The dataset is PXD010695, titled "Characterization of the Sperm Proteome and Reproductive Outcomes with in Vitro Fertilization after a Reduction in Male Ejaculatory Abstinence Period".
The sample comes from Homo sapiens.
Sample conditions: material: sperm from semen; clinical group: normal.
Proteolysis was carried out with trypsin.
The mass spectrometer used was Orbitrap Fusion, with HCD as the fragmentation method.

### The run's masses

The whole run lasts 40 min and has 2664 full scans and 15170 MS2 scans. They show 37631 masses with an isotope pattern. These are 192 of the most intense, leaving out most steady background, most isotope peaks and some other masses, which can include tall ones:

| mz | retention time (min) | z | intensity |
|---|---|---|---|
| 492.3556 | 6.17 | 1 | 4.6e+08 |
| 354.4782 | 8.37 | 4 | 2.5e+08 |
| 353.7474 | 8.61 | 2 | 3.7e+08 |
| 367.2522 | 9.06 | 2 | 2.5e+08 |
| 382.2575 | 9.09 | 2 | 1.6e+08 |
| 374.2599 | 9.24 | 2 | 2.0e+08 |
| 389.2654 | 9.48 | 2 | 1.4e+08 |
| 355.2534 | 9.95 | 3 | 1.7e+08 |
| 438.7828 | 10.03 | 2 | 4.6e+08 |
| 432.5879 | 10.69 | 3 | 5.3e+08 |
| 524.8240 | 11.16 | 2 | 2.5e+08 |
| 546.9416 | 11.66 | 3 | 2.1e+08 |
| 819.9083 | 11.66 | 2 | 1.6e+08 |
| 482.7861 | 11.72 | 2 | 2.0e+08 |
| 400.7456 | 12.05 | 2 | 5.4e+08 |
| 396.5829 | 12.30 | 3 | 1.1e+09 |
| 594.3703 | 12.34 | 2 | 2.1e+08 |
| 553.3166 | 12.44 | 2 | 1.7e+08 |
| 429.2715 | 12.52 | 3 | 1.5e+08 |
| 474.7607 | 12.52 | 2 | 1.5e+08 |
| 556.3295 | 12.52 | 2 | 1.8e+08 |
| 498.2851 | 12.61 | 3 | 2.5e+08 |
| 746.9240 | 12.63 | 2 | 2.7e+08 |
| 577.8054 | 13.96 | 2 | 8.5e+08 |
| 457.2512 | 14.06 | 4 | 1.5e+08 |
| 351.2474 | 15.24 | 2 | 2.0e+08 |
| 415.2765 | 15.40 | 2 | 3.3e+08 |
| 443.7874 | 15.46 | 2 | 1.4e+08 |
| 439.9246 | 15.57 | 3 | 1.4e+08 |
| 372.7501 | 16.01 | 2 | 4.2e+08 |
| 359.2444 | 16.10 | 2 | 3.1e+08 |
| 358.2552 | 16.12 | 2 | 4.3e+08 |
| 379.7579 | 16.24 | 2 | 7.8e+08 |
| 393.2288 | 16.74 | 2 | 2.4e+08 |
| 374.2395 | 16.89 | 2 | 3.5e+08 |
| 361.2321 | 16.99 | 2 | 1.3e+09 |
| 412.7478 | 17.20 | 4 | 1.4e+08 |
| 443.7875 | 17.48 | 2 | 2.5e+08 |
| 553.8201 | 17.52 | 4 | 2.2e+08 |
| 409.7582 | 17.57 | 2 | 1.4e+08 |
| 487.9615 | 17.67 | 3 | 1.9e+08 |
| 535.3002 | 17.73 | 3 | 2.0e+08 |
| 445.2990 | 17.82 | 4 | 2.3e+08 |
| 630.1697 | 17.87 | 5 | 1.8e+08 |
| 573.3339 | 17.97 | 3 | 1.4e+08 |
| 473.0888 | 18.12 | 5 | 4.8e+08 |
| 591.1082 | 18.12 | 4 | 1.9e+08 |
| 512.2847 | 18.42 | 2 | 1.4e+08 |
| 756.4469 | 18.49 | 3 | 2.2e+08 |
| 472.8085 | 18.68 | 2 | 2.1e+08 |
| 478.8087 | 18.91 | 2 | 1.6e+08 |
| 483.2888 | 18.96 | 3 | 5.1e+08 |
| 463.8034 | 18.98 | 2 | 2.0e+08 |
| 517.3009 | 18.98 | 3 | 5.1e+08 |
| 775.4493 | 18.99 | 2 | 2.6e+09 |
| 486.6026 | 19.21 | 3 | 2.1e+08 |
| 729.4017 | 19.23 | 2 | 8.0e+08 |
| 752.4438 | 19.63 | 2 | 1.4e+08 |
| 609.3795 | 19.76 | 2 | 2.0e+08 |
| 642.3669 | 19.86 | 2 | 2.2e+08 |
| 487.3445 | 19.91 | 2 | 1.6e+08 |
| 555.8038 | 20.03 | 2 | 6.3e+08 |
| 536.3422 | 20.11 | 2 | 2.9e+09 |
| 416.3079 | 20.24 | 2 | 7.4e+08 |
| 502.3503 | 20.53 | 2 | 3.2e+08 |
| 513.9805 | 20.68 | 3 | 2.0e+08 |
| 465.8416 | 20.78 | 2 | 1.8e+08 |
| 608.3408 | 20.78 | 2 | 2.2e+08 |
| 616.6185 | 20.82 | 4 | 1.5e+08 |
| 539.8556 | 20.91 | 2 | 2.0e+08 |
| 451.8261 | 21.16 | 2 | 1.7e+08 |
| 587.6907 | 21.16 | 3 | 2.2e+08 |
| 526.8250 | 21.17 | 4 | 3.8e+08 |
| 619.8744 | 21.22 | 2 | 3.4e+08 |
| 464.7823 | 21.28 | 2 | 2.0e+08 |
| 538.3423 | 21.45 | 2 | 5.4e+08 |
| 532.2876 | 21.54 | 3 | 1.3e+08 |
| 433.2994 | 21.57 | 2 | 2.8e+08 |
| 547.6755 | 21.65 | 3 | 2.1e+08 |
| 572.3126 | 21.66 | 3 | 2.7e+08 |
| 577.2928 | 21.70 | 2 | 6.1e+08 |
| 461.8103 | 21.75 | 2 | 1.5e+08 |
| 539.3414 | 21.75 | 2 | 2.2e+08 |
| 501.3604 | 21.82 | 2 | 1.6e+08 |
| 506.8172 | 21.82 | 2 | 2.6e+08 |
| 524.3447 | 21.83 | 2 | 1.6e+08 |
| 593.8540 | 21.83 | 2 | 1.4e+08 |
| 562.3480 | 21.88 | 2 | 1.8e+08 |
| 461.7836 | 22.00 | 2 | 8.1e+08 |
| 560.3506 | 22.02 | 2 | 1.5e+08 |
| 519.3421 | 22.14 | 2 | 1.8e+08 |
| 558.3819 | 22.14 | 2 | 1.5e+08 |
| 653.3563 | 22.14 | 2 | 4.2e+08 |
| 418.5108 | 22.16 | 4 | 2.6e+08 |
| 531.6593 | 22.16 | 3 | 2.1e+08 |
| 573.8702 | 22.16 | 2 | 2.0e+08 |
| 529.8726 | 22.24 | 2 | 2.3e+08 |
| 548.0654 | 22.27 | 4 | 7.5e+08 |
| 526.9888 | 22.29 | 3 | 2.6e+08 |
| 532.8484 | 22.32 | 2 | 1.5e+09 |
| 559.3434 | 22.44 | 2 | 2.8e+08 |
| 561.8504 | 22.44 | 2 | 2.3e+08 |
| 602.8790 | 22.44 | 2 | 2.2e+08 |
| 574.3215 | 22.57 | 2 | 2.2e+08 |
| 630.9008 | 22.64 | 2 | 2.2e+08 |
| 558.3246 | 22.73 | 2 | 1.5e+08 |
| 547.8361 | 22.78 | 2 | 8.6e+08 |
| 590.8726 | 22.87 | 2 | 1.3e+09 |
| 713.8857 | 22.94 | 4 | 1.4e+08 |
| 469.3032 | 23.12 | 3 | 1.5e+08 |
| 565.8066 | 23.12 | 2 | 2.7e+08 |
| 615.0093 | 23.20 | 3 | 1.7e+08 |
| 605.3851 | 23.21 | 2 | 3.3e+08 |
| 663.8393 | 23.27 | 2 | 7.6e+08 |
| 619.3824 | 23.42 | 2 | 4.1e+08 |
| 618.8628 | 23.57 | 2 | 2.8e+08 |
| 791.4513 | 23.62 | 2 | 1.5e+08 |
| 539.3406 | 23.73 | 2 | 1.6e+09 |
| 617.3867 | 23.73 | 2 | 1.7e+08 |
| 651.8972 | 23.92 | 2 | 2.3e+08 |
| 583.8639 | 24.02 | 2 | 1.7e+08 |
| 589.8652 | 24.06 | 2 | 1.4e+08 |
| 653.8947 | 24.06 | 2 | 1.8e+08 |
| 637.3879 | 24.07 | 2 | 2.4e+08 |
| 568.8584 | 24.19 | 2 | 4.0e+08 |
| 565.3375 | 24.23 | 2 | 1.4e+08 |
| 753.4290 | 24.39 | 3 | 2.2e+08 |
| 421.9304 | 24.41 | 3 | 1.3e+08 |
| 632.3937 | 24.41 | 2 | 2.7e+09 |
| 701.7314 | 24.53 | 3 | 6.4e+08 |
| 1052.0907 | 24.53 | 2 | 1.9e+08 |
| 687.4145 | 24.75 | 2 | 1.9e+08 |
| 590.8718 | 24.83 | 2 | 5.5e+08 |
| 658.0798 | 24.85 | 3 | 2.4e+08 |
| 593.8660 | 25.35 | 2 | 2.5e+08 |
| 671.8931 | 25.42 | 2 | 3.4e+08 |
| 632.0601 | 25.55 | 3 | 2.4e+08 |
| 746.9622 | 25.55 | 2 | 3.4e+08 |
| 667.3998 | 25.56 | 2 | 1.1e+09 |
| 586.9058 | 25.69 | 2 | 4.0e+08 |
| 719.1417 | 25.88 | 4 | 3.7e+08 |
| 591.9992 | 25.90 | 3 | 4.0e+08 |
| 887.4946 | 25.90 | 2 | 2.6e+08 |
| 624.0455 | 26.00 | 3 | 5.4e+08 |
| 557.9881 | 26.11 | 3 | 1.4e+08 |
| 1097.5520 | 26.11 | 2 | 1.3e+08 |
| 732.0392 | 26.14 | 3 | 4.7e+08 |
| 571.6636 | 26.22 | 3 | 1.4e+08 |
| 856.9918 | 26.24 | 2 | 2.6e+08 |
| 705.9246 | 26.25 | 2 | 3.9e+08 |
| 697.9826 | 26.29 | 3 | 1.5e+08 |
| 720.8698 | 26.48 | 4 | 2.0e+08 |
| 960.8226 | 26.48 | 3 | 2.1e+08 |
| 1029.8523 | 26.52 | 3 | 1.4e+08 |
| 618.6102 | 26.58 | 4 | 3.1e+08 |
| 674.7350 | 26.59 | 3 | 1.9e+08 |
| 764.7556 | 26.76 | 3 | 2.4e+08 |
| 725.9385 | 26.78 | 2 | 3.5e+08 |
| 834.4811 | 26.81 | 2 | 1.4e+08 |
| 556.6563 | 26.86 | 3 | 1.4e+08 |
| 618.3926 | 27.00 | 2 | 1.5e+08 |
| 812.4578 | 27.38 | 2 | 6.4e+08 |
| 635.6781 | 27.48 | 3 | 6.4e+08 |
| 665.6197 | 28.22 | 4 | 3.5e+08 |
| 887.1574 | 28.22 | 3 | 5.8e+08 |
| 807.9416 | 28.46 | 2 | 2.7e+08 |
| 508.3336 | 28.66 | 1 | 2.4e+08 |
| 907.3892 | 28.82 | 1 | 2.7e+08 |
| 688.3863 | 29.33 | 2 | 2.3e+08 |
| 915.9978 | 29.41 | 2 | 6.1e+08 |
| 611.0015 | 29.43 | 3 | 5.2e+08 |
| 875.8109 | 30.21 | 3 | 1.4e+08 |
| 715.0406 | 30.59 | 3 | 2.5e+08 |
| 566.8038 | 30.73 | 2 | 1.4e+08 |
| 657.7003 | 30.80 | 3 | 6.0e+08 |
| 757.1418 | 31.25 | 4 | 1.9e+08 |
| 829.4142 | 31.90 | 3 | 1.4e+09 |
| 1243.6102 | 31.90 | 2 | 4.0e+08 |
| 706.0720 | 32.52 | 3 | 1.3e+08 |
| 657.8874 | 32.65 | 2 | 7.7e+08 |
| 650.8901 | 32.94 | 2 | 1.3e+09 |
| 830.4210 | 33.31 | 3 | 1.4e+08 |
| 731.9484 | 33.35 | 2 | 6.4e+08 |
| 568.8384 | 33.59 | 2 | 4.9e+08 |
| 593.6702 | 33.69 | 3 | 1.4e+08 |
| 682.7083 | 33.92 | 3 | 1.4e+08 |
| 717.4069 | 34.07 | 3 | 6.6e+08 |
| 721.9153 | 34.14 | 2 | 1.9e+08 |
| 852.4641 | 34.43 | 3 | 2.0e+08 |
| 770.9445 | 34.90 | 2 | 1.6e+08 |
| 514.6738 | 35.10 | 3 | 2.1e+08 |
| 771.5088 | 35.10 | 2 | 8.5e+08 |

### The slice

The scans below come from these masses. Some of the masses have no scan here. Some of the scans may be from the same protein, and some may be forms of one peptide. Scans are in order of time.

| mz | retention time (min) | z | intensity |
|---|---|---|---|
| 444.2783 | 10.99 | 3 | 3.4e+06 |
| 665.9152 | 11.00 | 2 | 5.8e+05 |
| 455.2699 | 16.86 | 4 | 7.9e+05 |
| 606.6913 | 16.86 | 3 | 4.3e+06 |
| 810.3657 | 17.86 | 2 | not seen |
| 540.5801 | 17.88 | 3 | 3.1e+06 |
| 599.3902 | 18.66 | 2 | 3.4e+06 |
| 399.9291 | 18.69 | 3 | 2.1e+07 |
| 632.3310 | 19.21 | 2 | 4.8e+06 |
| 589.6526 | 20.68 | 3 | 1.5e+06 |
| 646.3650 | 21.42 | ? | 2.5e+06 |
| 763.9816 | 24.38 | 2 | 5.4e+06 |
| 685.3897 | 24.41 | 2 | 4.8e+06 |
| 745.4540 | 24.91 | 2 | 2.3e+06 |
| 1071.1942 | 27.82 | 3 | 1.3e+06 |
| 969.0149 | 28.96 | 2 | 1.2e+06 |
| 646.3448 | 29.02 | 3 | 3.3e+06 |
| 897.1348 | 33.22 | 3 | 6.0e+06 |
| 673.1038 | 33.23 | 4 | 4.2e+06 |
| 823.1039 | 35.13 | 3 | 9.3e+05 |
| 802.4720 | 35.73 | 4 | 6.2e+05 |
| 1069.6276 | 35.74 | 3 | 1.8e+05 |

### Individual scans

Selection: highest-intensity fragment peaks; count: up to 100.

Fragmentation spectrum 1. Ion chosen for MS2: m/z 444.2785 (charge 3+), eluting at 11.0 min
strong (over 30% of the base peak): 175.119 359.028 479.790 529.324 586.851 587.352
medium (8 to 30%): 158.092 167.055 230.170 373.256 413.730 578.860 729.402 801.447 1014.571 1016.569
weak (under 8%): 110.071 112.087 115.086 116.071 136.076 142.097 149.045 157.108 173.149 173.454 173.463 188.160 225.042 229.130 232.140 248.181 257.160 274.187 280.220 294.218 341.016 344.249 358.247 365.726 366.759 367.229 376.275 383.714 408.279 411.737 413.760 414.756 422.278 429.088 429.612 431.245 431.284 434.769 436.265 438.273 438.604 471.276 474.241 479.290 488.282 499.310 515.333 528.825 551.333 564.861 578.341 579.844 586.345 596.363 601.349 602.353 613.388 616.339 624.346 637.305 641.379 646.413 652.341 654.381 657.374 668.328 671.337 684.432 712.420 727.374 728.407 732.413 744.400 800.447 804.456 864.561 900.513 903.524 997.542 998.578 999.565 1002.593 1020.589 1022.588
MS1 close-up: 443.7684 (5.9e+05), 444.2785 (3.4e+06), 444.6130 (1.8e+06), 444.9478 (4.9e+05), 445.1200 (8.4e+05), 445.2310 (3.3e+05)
First choice: (tmt)-K(tmt)QQDVVR (99%)
From: SH3 domain-binding glutamic acid-rich-like protein 2 (SH3BGRL2, Q9UJC5)
Interpreted peaks:
y1 175.119
y2 274.187
y3 373.256
y4 488.282
y5 616.339
y6 744.400
b1^2+ 294.218
b2^2+ 358.247
b3^2+ 422.278
b4^2+ 479.790
b5^2+ 529.324
b6^2+ 578.860
y1-H2O 157.108
y1-NH3 158.092
y2-NH3 257.160
y6-NH3 727.374
b3-NH3^2+ 413.760
b4-NH3^2+ 471.276
prec-H2O^3+ 438.273
prec-NH3^3+ 438.604
imm. R-NH3 112.087
whole tag 230.170

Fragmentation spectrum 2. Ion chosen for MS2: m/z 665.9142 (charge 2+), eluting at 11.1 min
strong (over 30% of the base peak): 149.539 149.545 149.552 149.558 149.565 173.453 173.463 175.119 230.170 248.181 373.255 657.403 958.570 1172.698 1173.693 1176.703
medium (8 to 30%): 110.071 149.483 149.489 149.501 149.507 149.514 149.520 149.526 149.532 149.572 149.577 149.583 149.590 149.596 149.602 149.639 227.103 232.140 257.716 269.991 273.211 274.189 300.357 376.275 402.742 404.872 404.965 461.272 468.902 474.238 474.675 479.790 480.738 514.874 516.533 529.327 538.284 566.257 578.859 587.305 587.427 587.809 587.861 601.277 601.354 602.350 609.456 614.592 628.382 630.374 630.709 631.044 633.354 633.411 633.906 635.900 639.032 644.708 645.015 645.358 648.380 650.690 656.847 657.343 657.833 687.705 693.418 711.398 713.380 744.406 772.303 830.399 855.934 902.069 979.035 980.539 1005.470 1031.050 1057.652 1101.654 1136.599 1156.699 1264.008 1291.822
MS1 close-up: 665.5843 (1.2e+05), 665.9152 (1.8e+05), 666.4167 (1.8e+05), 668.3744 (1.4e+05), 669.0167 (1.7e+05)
Same neutral mass as scan 1, at another charge and at about the same time. Recurring here: that scan's b4^2+, b5^2+, b6^2+, y1, y2, y3 and y6.
First choice: (tmt)-K(tmt)QQDVVR (65%)
From: SH3 domain-binding glutamic acid-rich-like protein 2 (SH3BGRL2, Q9UJC5), if the peptide is right
Interpreted peaks:
y1 175.119
y2 274.189
y3 373.255
y6 744.406
b1 587.427
b4 958.570
b4^2+ 479.790
b5 1057.652
b5^2+ 529.327
b6 1156.699
b6^2+ 578.859
prec-NH3^2+ 657.403
whole tag 230.170

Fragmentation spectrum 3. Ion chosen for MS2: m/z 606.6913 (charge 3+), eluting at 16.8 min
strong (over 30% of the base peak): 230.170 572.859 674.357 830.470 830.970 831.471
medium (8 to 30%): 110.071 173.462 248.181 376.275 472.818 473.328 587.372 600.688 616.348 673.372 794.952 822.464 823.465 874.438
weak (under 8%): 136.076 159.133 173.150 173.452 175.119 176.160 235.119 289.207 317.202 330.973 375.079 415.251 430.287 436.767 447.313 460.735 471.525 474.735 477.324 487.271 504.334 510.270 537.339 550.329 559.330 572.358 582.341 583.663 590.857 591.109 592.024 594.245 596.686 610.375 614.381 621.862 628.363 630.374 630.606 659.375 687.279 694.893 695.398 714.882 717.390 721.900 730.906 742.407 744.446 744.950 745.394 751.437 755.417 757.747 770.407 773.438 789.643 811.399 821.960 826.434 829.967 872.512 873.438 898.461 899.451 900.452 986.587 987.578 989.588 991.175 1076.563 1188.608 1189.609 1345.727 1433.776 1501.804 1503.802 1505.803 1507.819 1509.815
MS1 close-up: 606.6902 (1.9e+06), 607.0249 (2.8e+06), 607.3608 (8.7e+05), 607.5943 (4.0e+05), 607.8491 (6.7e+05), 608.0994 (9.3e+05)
First choice: (tmt)-SLEDAEK(tmt)NPK(tmt) (99%)
From: Intraflagellar transport protein 46 homolog (IFT46, Q9NQC8)
Interpreted peaks:
y1 376.275
y2 473.328
y3 587.372
y4^2+ 472.818
y5^2+ 537.339
y6^2+ 572.859
y7^2+ 630.374
y8^2+ 694.893
y9^2+ 751.437
b1 317.202
b2 430.287
b3 559.330
b4 674.357
b5 745.394
b6 874.438
b7^2+ 616.348
b8 1345.727
b8^2+ 673.372
b9^2+ 721.900
y7-NH3^2+ 621.862
a1 289.207
prec-H2O^3+ 600.688
whole tag 230.170
y8^2+ iso1 695.398

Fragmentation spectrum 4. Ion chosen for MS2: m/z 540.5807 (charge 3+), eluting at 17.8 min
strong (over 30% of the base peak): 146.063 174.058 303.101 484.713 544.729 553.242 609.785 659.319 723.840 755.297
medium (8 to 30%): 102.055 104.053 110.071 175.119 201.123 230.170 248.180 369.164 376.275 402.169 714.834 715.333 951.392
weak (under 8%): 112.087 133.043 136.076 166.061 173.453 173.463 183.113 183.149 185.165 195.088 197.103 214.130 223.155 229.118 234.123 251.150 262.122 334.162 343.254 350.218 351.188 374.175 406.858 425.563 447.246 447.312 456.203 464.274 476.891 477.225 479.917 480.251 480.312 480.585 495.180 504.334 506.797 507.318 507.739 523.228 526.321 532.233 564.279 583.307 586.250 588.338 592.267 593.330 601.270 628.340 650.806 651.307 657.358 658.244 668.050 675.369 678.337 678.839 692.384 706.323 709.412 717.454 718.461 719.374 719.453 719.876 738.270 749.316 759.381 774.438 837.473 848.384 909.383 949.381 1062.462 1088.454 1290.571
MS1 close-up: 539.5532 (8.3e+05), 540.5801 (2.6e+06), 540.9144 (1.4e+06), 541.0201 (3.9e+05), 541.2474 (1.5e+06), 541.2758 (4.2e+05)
First choice: (ac)-MEVIHGRPYC(cam)C(cam)R (99%)
From: Sperm-associated microtubule inner protein 4 (SPMIP4, Q8N865)
Interpreted peaks:
y1 175.119
y3 495.180
y4 658.244
y5 755.297
y6^2+ 456.203
y7^2+ 484.713
y8^2+ 553.242
y9^2+ 609.785
y9^3+ 406.858
y10^2+ 659.319
y11^2+ 723.840
b1 174.058
b2 303.101
b3 402.169
y5-NH3 738.270
y7-NH3 951.392
y8-NH3 1088.454
y8-NH3^2+ 544.729
y9-NH3^2+ 601.270
y10-NH3^2+ 650.806
y11-H2O^2+ 714.834
y11-NH3^2+ 715.333
a1 146.063
a3 374.175
internal HG 195.088
internal EV-CO 201.123
internal GR 214.130
internal IH-CO 223.155
internal EV 229.118
internal IH 251.150
internal VIH 350.218
internal HGR 351.188
internal IHGR 464.274
imm. E 102.055
imm. M 104.053
imm. H 110.071
imm. R-NH3 112.087
imm. C(cam) 133.043
imm. Y 136.076
y10-NH3^2+ iso1 651.307

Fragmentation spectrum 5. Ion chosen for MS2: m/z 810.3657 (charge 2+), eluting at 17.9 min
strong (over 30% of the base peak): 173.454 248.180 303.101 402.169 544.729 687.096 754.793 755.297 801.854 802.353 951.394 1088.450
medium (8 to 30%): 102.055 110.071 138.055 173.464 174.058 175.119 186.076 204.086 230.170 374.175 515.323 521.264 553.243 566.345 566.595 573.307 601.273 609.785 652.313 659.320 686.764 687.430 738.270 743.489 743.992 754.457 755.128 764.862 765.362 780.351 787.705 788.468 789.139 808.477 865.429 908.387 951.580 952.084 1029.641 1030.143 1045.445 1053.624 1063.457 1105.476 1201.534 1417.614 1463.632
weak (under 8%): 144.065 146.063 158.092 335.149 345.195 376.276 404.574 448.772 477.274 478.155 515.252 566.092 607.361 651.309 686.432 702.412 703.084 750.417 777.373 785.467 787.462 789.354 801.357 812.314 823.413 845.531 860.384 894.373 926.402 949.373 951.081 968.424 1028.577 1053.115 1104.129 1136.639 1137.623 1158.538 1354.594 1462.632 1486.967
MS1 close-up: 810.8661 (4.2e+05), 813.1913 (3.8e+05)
The same neutral mass as scan 4, in a different charge state and at about the same time. Recurring here: scan 4's b1, b2, b3, y1, y5, y8^2+, y9^2+ and y10^2+.
First choice: (ac)-MEVIHGRPYC(cam)C(cam)R (99%)
From: Sperm-associated microtubule inner protein 4 (SPMIP4, Q8N865)
Interpreted peaks:
y1 175.119
y2 335.149
y5 755.297
y7 968.424
y8 1105.476
y8^2+ 553.243
y9^2+ 609.785
y10^2+ 659.320
b1 174.058
b2 303.101
b3 402.169
b4 515.252
b5 652.313
b7 865.429
y1-NH3 158.092
y3-NH3 478.155
y5-NH3 738.270
y6-NH3 894.373
y7-NH3 951.394
y8-NH3 1088.450
y8-NH3^2+ 544.729
y9-NH3 1201.534
y9-NH3^2+ 601.273
a1 146.063
a3 374.175
prec-H2O^2+ 801.357
prec-NH3^2+ 801.854
imm. E 102.055
imm. H 110.071
prec-NH3^2+ iso1 802.353

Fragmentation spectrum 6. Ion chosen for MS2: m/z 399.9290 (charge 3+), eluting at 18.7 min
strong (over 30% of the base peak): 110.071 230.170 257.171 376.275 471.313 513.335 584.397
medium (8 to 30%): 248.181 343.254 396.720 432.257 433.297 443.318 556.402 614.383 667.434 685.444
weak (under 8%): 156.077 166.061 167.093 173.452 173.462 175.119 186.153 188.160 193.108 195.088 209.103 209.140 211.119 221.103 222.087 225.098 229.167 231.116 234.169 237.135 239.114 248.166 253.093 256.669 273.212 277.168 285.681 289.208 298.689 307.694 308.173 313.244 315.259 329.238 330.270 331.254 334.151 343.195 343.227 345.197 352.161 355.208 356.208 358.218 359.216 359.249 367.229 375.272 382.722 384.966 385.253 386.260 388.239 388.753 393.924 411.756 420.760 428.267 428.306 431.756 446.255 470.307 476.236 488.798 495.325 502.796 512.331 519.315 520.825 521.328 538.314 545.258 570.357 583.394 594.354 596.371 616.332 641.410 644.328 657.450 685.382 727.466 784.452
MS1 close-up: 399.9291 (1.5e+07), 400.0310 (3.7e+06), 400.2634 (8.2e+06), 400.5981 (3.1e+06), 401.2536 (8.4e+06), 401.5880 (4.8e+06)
First choice: (tmt)-IGALTHK(tmt) (98%)
From: Hydroxyacylglutathione hydrolase, mitochondrial (HAGH, Q16775)
Interpreted peaks:
y1 376.275
y2 513.335
y2^2+ 257.171
y3 614.383
y3^2+ 307.694
y4 727.466
y6^2+ 428.267
b1 343.254
b3 471.313
b4 584.397
b5 685.444
b6^2+ 411.756
y1-NH3 359.249
y2-H2O 495.325
y3-H2O 596.371
y3-H2O^2+ 298.689
b5-H2O 667.434
a1 315.259
a3 443.318
a4 556.402
a5 657.450
prec-H2O^3+ 393.924
internal TH-CO 211.119
internal TH-H2O 221.103
internal TH 239.114
internal GALT 343.195
imm. H 110.071
whole tag 230.170

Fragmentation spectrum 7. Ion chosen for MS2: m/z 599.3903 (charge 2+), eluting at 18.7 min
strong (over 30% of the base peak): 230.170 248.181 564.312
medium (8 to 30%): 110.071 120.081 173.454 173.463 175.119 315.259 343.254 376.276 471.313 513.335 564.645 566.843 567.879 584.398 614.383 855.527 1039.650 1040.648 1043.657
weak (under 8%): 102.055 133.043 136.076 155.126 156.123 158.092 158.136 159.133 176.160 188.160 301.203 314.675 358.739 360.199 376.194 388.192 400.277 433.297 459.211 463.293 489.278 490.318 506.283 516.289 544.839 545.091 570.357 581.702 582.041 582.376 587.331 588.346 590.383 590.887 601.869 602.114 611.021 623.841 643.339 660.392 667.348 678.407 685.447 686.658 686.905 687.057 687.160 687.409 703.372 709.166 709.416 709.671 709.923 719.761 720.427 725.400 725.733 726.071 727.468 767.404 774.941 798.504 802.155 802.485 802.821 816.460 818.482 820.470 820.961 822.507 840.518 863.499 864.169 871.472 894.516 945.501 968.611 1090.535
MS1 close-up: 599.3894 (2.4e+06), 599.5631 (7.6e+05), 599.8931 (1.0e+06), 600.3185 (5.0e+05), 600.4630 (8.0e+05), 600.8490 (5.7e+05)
The same neutral mass as scan 6, at another charge and at about the same time. Recurring here: that scan's b1, b3, b4, b5, y1, y2, y3 and y4.
First choice: (tmt)-IGALTHK(tmt) (99%)
From: Hydroxyacylglutathione hydrolase, mitochondrial (HAGH, Q16775)
Interpreted peaks:
y1 376.276
y2 513.335
y3 614.383
y4 727.468
y5 798.504
y6 855.527
b1 343.254
b2 400.277
b3 471.313
b4 584.398
b5 685.447
b6 822.507
a1 315.259
prec-H2O^2+ 590.383
imm. H 110.071
whole tag 230.170
prec-H2O^2+ iso1 590.887

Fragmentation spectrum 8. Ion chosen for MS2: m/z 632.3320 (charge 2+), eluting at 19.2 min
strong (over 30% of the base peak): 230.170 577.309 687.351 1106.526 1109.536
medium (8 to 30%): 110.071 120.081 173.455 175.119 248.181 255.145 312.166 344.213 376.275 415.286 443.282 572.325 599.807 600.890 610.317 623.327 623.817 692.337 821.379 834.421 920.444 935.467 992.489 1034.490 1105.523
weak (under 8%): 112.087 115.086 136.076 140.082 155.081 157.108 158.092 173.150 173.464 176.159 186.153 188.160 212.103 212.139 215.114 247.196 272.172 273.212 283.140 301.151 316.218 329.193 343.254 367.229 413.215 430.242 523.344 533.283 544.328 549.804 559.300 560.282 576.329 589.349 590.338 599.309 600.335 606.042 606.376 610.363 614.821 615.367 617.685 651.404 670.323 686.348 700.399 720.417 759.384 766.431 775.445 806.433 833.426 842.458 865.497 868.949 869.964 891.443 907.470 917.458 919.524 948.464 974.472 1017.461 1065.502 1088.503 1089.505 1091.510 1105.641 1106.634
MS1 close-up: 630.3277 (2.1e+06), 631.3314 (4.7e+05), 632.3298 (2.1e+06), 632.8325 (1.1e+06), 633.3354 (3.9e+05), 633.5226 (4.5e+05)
First choice: (tmt)-NVEDFTGPR (99%)
From: Signal peptidase complex subunit 3 (SPCS3, P61009)
Interpreted peaks:
y1 175.119
y2 272.172
y3 329.193
y4 430.242
y5 577.309
y6 692.337
y7 821.379
y8 920.444
b1 344.213
b2 443.282
b3 572.325
b4 687.351
b5 834.421
b6 935.467
b7 992.489
y1-H2O 157.108
y1-NH3 158.092
y2-NH3 255.145
y3-NH3 312.166
y4-NH3 413.215
y5-H2O 559.300
y5-NH3 560.282
b4-NH3 670.323
b6-H2O 917.458
b7-H2O 974.472
a1 316.218
a2 415.286
a3 544.328
a6 907.470
prec-H2O^2+ 623.327
prec-NH3^2+ 623.817
internal GP 155.081
imm. R-NH3 112.087
imm. F 120.081
whole tag 230.170

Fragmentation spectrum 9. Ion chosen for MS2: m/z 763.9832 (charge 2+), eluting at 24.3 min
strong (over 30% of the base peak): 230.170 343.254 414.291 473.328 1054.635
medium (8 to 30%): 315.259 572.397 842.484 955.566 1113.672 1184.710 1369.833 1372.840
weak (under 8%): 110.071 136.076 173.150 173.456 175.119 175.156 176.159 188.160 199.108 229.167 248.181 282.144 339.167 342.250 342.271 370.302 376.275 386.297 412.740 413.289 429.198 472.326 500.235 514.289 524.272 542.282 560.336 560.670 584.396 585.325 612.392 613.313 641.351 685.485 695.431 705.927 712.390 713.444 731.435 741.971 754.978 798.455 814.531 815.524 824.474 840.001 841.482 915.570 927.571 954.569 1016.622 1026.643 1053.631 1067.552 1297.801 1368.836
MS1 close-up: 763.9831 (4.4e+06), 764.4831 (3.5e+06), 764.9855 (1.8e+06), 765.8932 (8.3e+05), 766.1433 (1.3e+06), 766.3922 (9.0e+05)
First choice: (tmt)-IAPTTELVPK(tmt) (99%)
From: Intermembrane lipid transfer protein VPS13A (VPS13A, Q96RL7)
Interpreted peaks:
y1 376.275
y2 473.328
y3 572.397
y4 685.485
y5 814.531
y6 915.570
y7 1016.622
y8 1113.672
y9 1184.710
b1 343.254
b2 414.291
b4 612.392
b5 713.444
b6 842.484
b7 955.566
b8 1054.635
b5-H2O 695.431
b6-H2O 824.474
a1 315.259
a2 386.297
a4 584.396
a7 927.571
a8 1026.643
prec-H2O^2+ 754.978
internal PT 199.108
internal PTTE 429.198
internal PTTEL 542.282
internal PTTELV 641.351
whole tag 230.170

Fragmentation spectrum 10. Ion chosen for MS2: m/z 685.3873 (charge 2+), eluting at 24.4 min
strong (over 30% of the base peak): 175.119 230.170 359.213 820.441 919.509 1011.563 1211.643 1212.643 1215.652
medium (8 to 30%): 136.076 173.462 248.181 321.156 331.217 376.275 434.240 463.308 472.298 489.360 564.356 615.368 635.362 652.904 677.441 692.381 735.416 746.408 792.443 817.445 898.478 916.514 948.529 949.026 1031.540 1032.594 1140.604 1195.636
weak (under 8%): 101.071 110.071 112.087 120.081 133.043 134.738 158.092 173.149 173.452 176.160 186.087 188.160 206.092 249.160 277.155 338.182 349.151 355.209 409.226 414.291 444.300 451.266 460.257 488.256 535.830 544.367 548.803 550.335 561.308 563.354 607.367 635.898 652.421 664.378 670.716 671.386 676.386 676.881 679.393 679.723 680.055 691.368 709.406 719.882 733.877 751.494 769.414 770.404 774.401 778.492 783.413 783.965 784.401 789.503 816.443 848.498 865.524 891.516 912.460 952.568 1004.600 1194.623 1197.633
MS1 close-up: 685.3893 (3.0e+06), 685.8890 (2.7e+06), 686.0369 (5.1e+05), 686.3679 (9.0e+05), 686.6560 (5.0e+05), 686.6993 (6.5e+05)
First choice: (tmt)-ELYGQVLYR (99%)
From: Signal recognition particle subunit SRP72 (SRP72, O76094)
Interpreted peaks:
y1 175.119
y2 338.182
y3 451.266
y4 550.335
y6 735.416
y7 898.478
y8 1011.563
b1 359.213
b2 472.298
b3 635.362
b4 692.381
b5 820.441
b6 919.509
b7 1032.594
y1-NH3 158.092
y2-NH3 321.156
y3-NH3 434.240
a1 331.217
a2 444.300
a3 607.367
a5 792.443
a6 891.516
a7 1004.600
prec-H2O^2+ 676.386
prec-NH3^2+ 676.881
internal YGQ 349.151
imm. Q 101.071
imm. R-NH3 112.087
imm. Y 136.076
whole tag 230.170

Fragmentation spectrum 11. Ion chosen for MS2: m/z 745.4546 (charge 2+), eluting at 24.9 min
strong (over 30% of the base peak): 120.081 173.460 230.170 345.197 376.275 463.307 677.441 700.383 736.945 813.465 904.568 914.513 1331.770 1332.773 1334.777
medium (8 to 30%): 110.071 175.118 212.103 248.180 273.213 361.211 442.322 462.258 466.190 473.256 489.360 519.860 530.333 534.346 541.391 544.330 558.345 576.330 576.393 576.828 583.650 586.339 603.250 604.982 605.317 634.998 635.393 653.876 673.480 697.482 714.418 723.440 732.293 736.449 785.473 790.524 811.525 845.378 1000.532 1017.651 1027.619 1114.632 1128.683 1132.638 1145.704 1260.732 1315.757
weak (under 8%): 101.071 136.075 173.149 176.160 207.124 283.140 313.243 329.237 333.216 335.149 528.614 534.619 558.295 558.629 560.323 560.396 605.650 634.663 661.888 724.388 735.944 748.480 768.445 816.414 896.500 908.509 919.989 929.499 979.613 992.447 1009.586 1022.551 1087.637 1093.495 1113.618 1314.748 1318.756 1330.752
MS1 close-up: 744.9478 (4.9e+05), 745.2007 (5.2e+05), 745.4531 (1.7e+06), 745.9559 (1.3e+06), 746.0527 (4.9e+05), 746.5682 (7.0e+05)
First choice: (tmt)-DQLNITLSK(tmt) (99%)
From: Intermembrane lipid transfer protein VPS13A (VPS13A, Q96RL7)
Interpreted peaks:
y1 376.275
y2 463.307
y3 576.393
y4 677.441
y5 790.524
y6 904.568
y7 1017.651
y8 1145.704
b1 345.197
b2 473.256
b3 586.339
b4 700.383
b5 813.465
b6 914.513
b8 1114.632
y8-NH3 1128.683
b6-H2O 896.500
b7-H2O 1009.586
a3 558.345
a5 785.473
prec-H2O^2+ 736.449
prec-NH3^2+ 736.945
imm. Q 101.071
whole tag 230.170

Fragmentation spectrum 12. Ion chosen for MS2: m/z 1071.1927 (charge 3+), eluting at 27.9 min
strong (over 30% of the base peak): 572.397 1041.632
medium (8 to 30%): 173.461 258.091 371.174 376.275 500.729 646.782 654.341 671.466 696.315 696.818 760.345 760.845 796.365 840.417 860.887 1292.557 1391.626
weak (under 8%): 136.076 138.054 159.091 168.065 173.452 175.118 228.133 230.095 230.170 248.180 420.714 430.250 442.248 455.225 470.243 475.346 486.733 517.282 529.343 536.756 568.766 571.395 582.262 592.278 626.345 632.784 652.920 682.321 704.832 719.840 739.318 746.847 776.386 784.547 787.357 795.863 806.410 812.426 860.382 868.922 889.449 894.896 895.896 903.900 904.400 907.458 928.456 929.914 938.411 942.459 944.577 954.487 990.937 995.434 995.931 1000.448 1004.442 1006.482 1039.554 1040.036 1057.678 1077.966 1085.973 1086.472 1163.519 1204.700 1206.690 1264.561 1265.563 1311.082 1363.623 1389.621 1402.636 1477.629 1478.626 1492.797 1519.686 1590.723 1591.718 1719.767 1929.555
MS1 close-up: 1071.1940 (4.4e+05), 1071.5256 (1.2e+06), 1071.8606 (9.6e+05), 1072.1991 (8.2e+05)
First choice: (tmt)-AESHWC(cam)YEVQAESSNYPC(cam)LVPVK(tmt) (99%)
From: Carbonic anhydrase 4 (CA4, P22748)
Interpreted peaks:
y1 376.275
y2 475.346
y3 572.397
y4 671.466
y5 784.547
y6 944.577
y7 1041.632
y8 1204.700
y11 1492.797
b2 430.250
b3 517.282
b4 654.341
b5 840.417
b5^2+ 420.714
b6 1000.448
b6^2+ 500.729
b7 1163.519
b7^2+ 582.262
b8 1292.557
b8^2+ 646.782
b9 1391.626
b9^2+ 696.315
b10 1519.686
b10^2+ 760.345
b11 1590.723
b11^2+ 795.863
b12 1719.767
b12^2+ 860.382
b13^2+ 903.900
b15^2+ 1004.442
b16^2+ 1085.973
b11-NH3^2+ 787.357
b13-H2O^2+ 894.896
b14-H2O^2+ 938.411
b15-H2O^2+ 995.434
b15-NH3^2+ 995.931
a4 626.345
a5 812.426
a8 1264.561
a9 1363.623
internal VQ 228.133
internal PC(cam)-CO 230.095
internal PC(cam) 258.091
internal PC(cam)L 371.174
internal PC(cam)LV 470.243
imm. Y 136.076
imm. W 159.091
whole tag 230.170
b9^2+ iso1 696.818
b10^2+ iso1 760.845
b11^2+ iso1 796.365
b12^2+ iso1 860.887
b13^2+ iso1 904.400
b16^2+ iso1 1086.472
a8 iso1 1265.563
b11 iso1 1591.718

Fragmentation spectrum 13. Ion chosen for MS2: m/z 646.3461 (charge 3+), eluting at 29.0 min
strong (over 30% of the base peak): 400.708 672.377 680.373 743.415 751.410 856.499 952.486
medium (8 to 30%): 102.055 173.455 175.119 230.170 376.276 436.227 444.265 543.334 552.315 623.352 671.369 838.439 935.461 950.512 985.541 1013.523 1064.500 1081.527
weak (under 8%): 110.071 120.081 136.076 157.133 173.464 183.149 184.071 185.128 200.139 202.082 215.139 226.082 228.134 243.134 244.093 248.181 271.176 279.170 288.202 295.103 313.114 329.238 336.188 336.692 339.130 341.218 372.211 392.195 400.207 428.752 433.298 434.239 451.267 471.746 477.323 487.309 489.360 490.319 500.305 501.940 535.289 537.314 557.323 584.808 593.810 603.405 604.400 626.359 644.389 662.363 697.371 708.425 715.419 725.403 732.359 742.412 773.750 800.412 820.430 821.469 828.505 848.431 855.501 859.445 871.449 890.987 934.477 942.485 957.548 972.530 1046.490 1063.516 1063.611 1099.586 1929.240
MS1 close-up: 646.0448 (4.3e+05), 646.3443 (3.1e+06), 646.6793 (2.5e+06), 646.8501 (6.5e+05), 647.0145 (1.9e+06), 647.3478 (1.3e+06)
First choice: (tmt)-VDVEALENSAGATYIR (99%)
From: Signal recognition particle subunit SRP72 (SRP72, O76094)
Interpreted peaks:
y1 175.119
y2 288.202
y3 451.267
y4 552.315
y5 623.352
y6 680.373
y7 751.410
y8 838.439
y9 952.486
y10 1081.527
b1 329.238
b2 444.265
b3 543.334
b4 672.377
b5 743.415
b6 856.499
b7 985.541
b8 1099.586
y2-NH3 271.176
y3-NH3 434.239
y4-NH3 535.289
y6-H2O 662.363
y8-H2O 820.430
y9-H2O 934.477
y9-NH3 935.461
y10-H2O 1063.516
y10-NH3 1064.500
b5-H2O 725.403
a5 715.419
a6 828.505
a7 957.548
internal AL-CO 157.133
internal NS-H2O 184.071
internal AL 185.128
internal NS 202.082
internal LE-CO 215.139
internal EN-H2O 226.082
internal LE 243.134
internal EN 244.093
imm. E 102.055
imm. Y 136.076
whole tag 230.170

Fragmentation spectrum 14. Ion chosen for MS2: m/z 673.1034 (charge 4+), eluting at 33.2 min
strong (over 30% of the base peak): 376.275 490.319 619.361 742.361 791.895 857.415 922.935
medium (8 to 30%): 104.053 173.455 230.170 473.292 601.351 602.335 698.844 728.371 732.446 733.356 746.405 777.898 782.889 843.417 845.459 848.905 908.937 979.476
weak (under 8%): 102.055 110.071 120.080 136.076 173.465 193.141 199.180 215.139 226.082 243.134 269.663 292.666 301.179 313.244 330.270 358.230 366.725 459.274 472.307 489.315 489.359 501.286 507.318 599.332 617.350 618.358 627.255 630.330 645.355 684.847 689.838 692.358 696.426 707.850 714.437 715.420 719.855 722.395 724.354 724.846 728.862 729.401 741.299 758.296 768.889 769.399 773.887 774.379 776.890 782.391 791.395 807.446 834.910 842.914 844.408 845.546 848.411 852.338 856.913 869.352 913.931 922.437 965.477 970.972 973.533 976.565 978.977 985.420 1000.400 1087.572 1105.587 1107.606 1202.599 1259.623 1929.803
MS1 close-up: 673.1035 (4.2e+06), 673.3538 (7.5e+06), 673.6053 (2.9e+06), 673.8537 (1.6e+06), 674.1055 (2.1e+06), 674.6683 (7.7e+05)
First choice: (tmt)-QTWTVQNN(deam)GHSVMMLLENK(tmt) (98%)
From: Carbonic anhydrase 4 (CA4, P22748)
Interpreted peaks:
y1 376.275
y2 490.319
y3 619.361
y4 732.446
y4^2+ 366.725
y6 976.565
y7 1107.606
b1 358.230
b2 459.274
b3 645.355
b4 746.405
b6 973.533
b7 1087.572
b8 1202.599
b9 1259.623
b10^2+ 698.844
b11^2+ 742.361
b12^2+ 791.895
b13^2+ 857.415
b14^2+ 922.935
b15^2+ 979.476
y2-H2O 472.307
y2-NH3 473.292
y3-H2O 601.351
y3-NH3 602.335
y3-H2O^2+ 301.179
y4-H2O 714.437
y4-NH3 715.420
b10-H2O^2+ 689.838
b11-H2O^2+ 733.356
b12-H2O^2+ 782.889
b13-H2O^2+ 848.411
b13-NH3^2+ 848.905
b14-H2O^2+ 913.931
b15-NH3^2+ 970.972
internal LE-CO 215.139
internal LE 243.134
imm. E 102.055
imm. M 104.053
imm. H 110.071
whole tag 230.170

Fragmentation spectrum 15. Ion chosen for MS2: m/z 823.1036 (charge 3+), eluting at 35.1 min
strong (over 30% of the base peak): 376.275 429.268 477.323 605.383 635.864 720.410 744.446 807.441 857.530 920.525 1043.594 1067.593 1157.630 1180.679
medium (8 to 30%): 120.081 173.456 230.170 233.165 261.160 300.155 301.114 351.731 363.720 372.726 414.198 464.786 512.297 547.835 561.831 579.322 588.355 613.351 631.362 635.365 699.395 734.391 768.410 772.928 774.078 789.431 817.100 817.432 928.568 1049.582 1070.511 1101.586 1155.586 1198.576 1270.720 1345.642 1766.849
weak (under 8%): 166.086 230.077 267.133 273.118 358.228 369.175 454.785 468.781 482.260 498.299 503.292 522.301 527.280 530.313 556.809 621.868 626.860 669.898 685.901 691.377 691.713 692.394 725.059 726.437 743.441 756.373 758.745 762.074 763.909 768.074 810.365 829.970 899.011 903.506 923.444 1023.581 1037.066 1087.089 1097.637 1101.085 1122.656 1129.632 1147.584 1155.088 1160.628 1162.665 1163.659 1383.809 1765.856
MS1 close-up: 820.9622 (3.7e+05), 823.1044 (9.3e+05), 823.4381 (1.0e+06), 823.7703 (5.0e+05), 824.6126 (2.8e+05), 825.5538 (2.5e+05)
First choice: (tmt)-K(tmt)DFSSVFQFLREEETF (99%)
From: 3-hydroxyisobutyrate dehydrogenase, mitochondrial (HIBADH, P31937)
Interpreted peaks:
y1 166.086
y2 267.133
y6 810.365
y7 923.444
y8 1070.511
y9 1198.576
y10 1345.642
y14 1765.856
b2^2+ 351.731
b4^2+ 468.781
b5 1023.581
b5^2+ 512.297
b6 1122.656
b6^2+ 561.831
b7^2+ 635.365
b8^2+ 699.395
b9^2+ 772.928
b14^2+ 1101.085
b5-H2O^2+ 503.292
b11-NH3^2+ 899.011
prec-H2O^3+ 817.100
prec-NH3^3+ 817.432
imm. F 120.081
whole tag 230.170
b14^2+ iso1 1101.586
y14 iso1 1766.849

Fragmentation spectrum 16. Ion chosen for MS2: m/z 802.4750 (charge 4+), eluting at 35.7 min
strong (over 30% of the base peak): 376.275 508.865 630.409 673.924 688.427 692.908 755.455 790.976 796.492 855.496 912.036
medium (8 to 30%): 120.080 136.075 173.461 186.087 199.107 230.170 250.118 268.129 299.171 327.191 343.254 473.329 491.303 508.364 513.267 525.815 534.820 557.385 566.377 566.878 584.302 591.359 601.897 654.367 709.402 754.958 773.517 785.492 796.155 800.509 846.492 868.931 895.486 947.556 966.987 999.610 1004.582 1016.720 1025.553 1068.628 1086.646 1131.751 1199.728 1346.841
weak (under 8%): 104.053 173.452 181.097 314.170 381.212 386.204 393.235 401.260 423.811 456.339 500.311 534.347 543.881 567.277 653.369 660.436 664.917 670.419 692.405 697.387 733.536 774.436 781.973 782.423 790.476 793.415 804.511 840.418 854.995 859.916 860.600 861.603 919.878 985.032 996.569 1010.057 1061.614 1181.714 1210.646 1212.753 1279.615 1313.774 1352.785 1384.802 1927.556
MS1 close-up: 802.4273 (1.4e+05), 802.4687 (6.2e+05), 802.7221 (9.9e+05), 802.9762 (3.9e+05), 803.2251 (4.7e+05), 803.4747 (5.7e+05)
First choice: (tmt)-IITMLPTSINAIEAYSGAN(deam)GILK(tmt)K(tmt) (99%)
From: 3-hydroxyisobutyrate dehydrogenase, mitochondrial (HIBADH, P31937)
Interpreted peaks:
y1 376.275
y2 733.536
y3^2+ 423.811
y5 1016.720
y5^2+ 508.865
y6 1131.751
y6^2+ 566.377
y7^2+ 601.897
y8^2+ 630.409
y9 1346.841
y9^2+ 673.924
y10^2+ 755.455
y11^2+ 790.976
y12^2+ 855.496
y13^2+ 912.036
y14^2+ 947.556
y15^2+ 1004.582
b1 343.254
b2 456.339
b3 557.385
b4 688.427
b7 999.610
b8 1086.646
b9 1199.728
b10 1313.774
b11 1384.802
y9-H2O^2+ 664.917
y11-H2O^2+ 781.973
y12-H2O^2+ 846.492
b4-H2O 670.419
b8-H2O 1068.628
b9-H2O 1181.714
a4 660.436
internal PT-H2O 181.097
internal NA 186.087
internal PT 199.107
internal INA 299.171
internal AIE 314.170
internal SINA 386.204
internal PTSIN 513.267
internal PTSINA 584.302
imm. M 104.053
imm. Y 136.075
whole tag 230.170
y6^2+ iso1 566.878

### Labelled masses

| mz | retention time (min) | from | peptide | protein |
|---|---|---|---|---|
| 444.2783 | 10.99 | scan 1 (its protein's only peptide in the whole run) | (tmt)-K(tmt)QQDVVR | SH3BGRL2 (rests on one peptide) |
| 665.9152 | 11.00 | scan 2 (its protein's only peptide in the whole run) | (tmt)-K(tmt)QQDVVR (uncertain) | SH3BGRL2, if the peptide is right (rests on one peptide) |
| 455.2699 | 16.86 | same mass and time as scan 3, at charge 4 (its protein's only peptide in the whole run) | (tmt)-SLEDAEK(tmt)NPK(tmt) | IFT46 (rests on one peptide) |
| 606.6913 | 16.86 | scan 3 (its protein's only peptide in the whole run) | (tmt)-SLEDAEK(tmt)NPK(tmt) | IFT46 (rests on one peptide) |
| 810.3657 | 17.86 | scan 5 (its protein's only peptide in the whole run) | (ac)-MEVIHGRPYC(cam)C(cam)R | SPMIP4 (rests on one peptide) |
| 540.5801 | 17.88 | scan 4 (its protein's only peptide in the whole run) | (ac)-MEVIHGRPYC(cam)C(cam)R | SPMIP4 (rests on one peptide) |
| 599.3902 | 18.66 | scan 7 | (tmt)-IGALTHK(tmt) | HAGH |
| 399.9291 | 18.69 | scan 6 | (tmt)-IGALTHK(tmt) | HAGH |
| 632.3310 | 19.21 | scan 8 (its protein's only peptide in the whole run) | (tmt)-NVEDFTGPR | SPCS3 (rests on one peptide) |
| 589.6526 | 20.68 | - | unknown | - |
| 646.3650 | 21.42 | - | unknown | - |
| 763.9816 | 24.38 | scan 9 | (tmt)-IAPTTELVPK(tmt) | VPS13A |
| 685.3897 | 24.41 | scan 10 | (tmt)-ELYGQVLYR | SRP72 |
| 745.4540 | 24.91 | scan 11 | (tmt)-DQLNITLSK(tmt) | VPS13A |
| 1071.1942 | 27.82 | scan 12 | (tmt)-AESHWC(cam)YEVQAESSNYPC(cam)LVPVK(tmt) | CA4 |
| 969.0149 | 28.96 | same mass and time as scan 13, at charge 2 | (tmt)-VDVEALENSAGATYIR | SRP72 |
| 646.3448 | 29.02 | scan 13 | (tmt)-VDVEALENSAGATYIR | SRP72 |
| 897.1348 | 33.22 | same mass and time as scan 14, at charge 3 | (tmt)-QTWTVQNN(deam)GHSVMMLLENK(tmt) | CA4 |
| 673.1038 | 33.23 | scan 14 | (tmt)-QTWTVQNN(deam)GHSVMMLLENK(tmt) | CA4 |
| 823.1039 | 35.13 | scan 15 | (tmt)-K(tmt)DFSSVFQFLREEETF | HIBADH |
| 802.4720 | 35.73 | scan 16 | (tmt)-IITMLPTSINAIEAYSGAN(deam)GILK(tmt)K(tmt) | HIBADH |
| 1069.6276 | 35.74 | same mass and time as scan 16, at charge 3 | (tmt)-IITMLPTSINAIEAYSGAN(deam)GILK(tmt)K(tmt) | HIBADH |

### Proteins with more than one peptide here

- Scans 9 and 11: 2 peptides of Intermembrane lipid transfer protein VPS13A (VPS13A, Q96RL7). These scans cover residues 1709-1718 and 1839-1847 of its 3174 residues.
- Scans 10 and 13: 2 peptides of Signal recognition particle subunit SRP72 (SRP72, O76094). These scans cover residues 113-121 and 516-531 of its 671 residues.
- Scans 12 and 14: 2 peptides of Carbonic anhydrase 4 (CA4, P22748). These scans cover residues 19-41 and 79-97 of its 312 residues.
- Scans 15 and 16: 2 peptides of 3-hydroxyisobutyrate dehydrogenase, mitochondrial (HIBADH, P31937). These scans cover residues 99-122 and 321-336 of its 336 residues.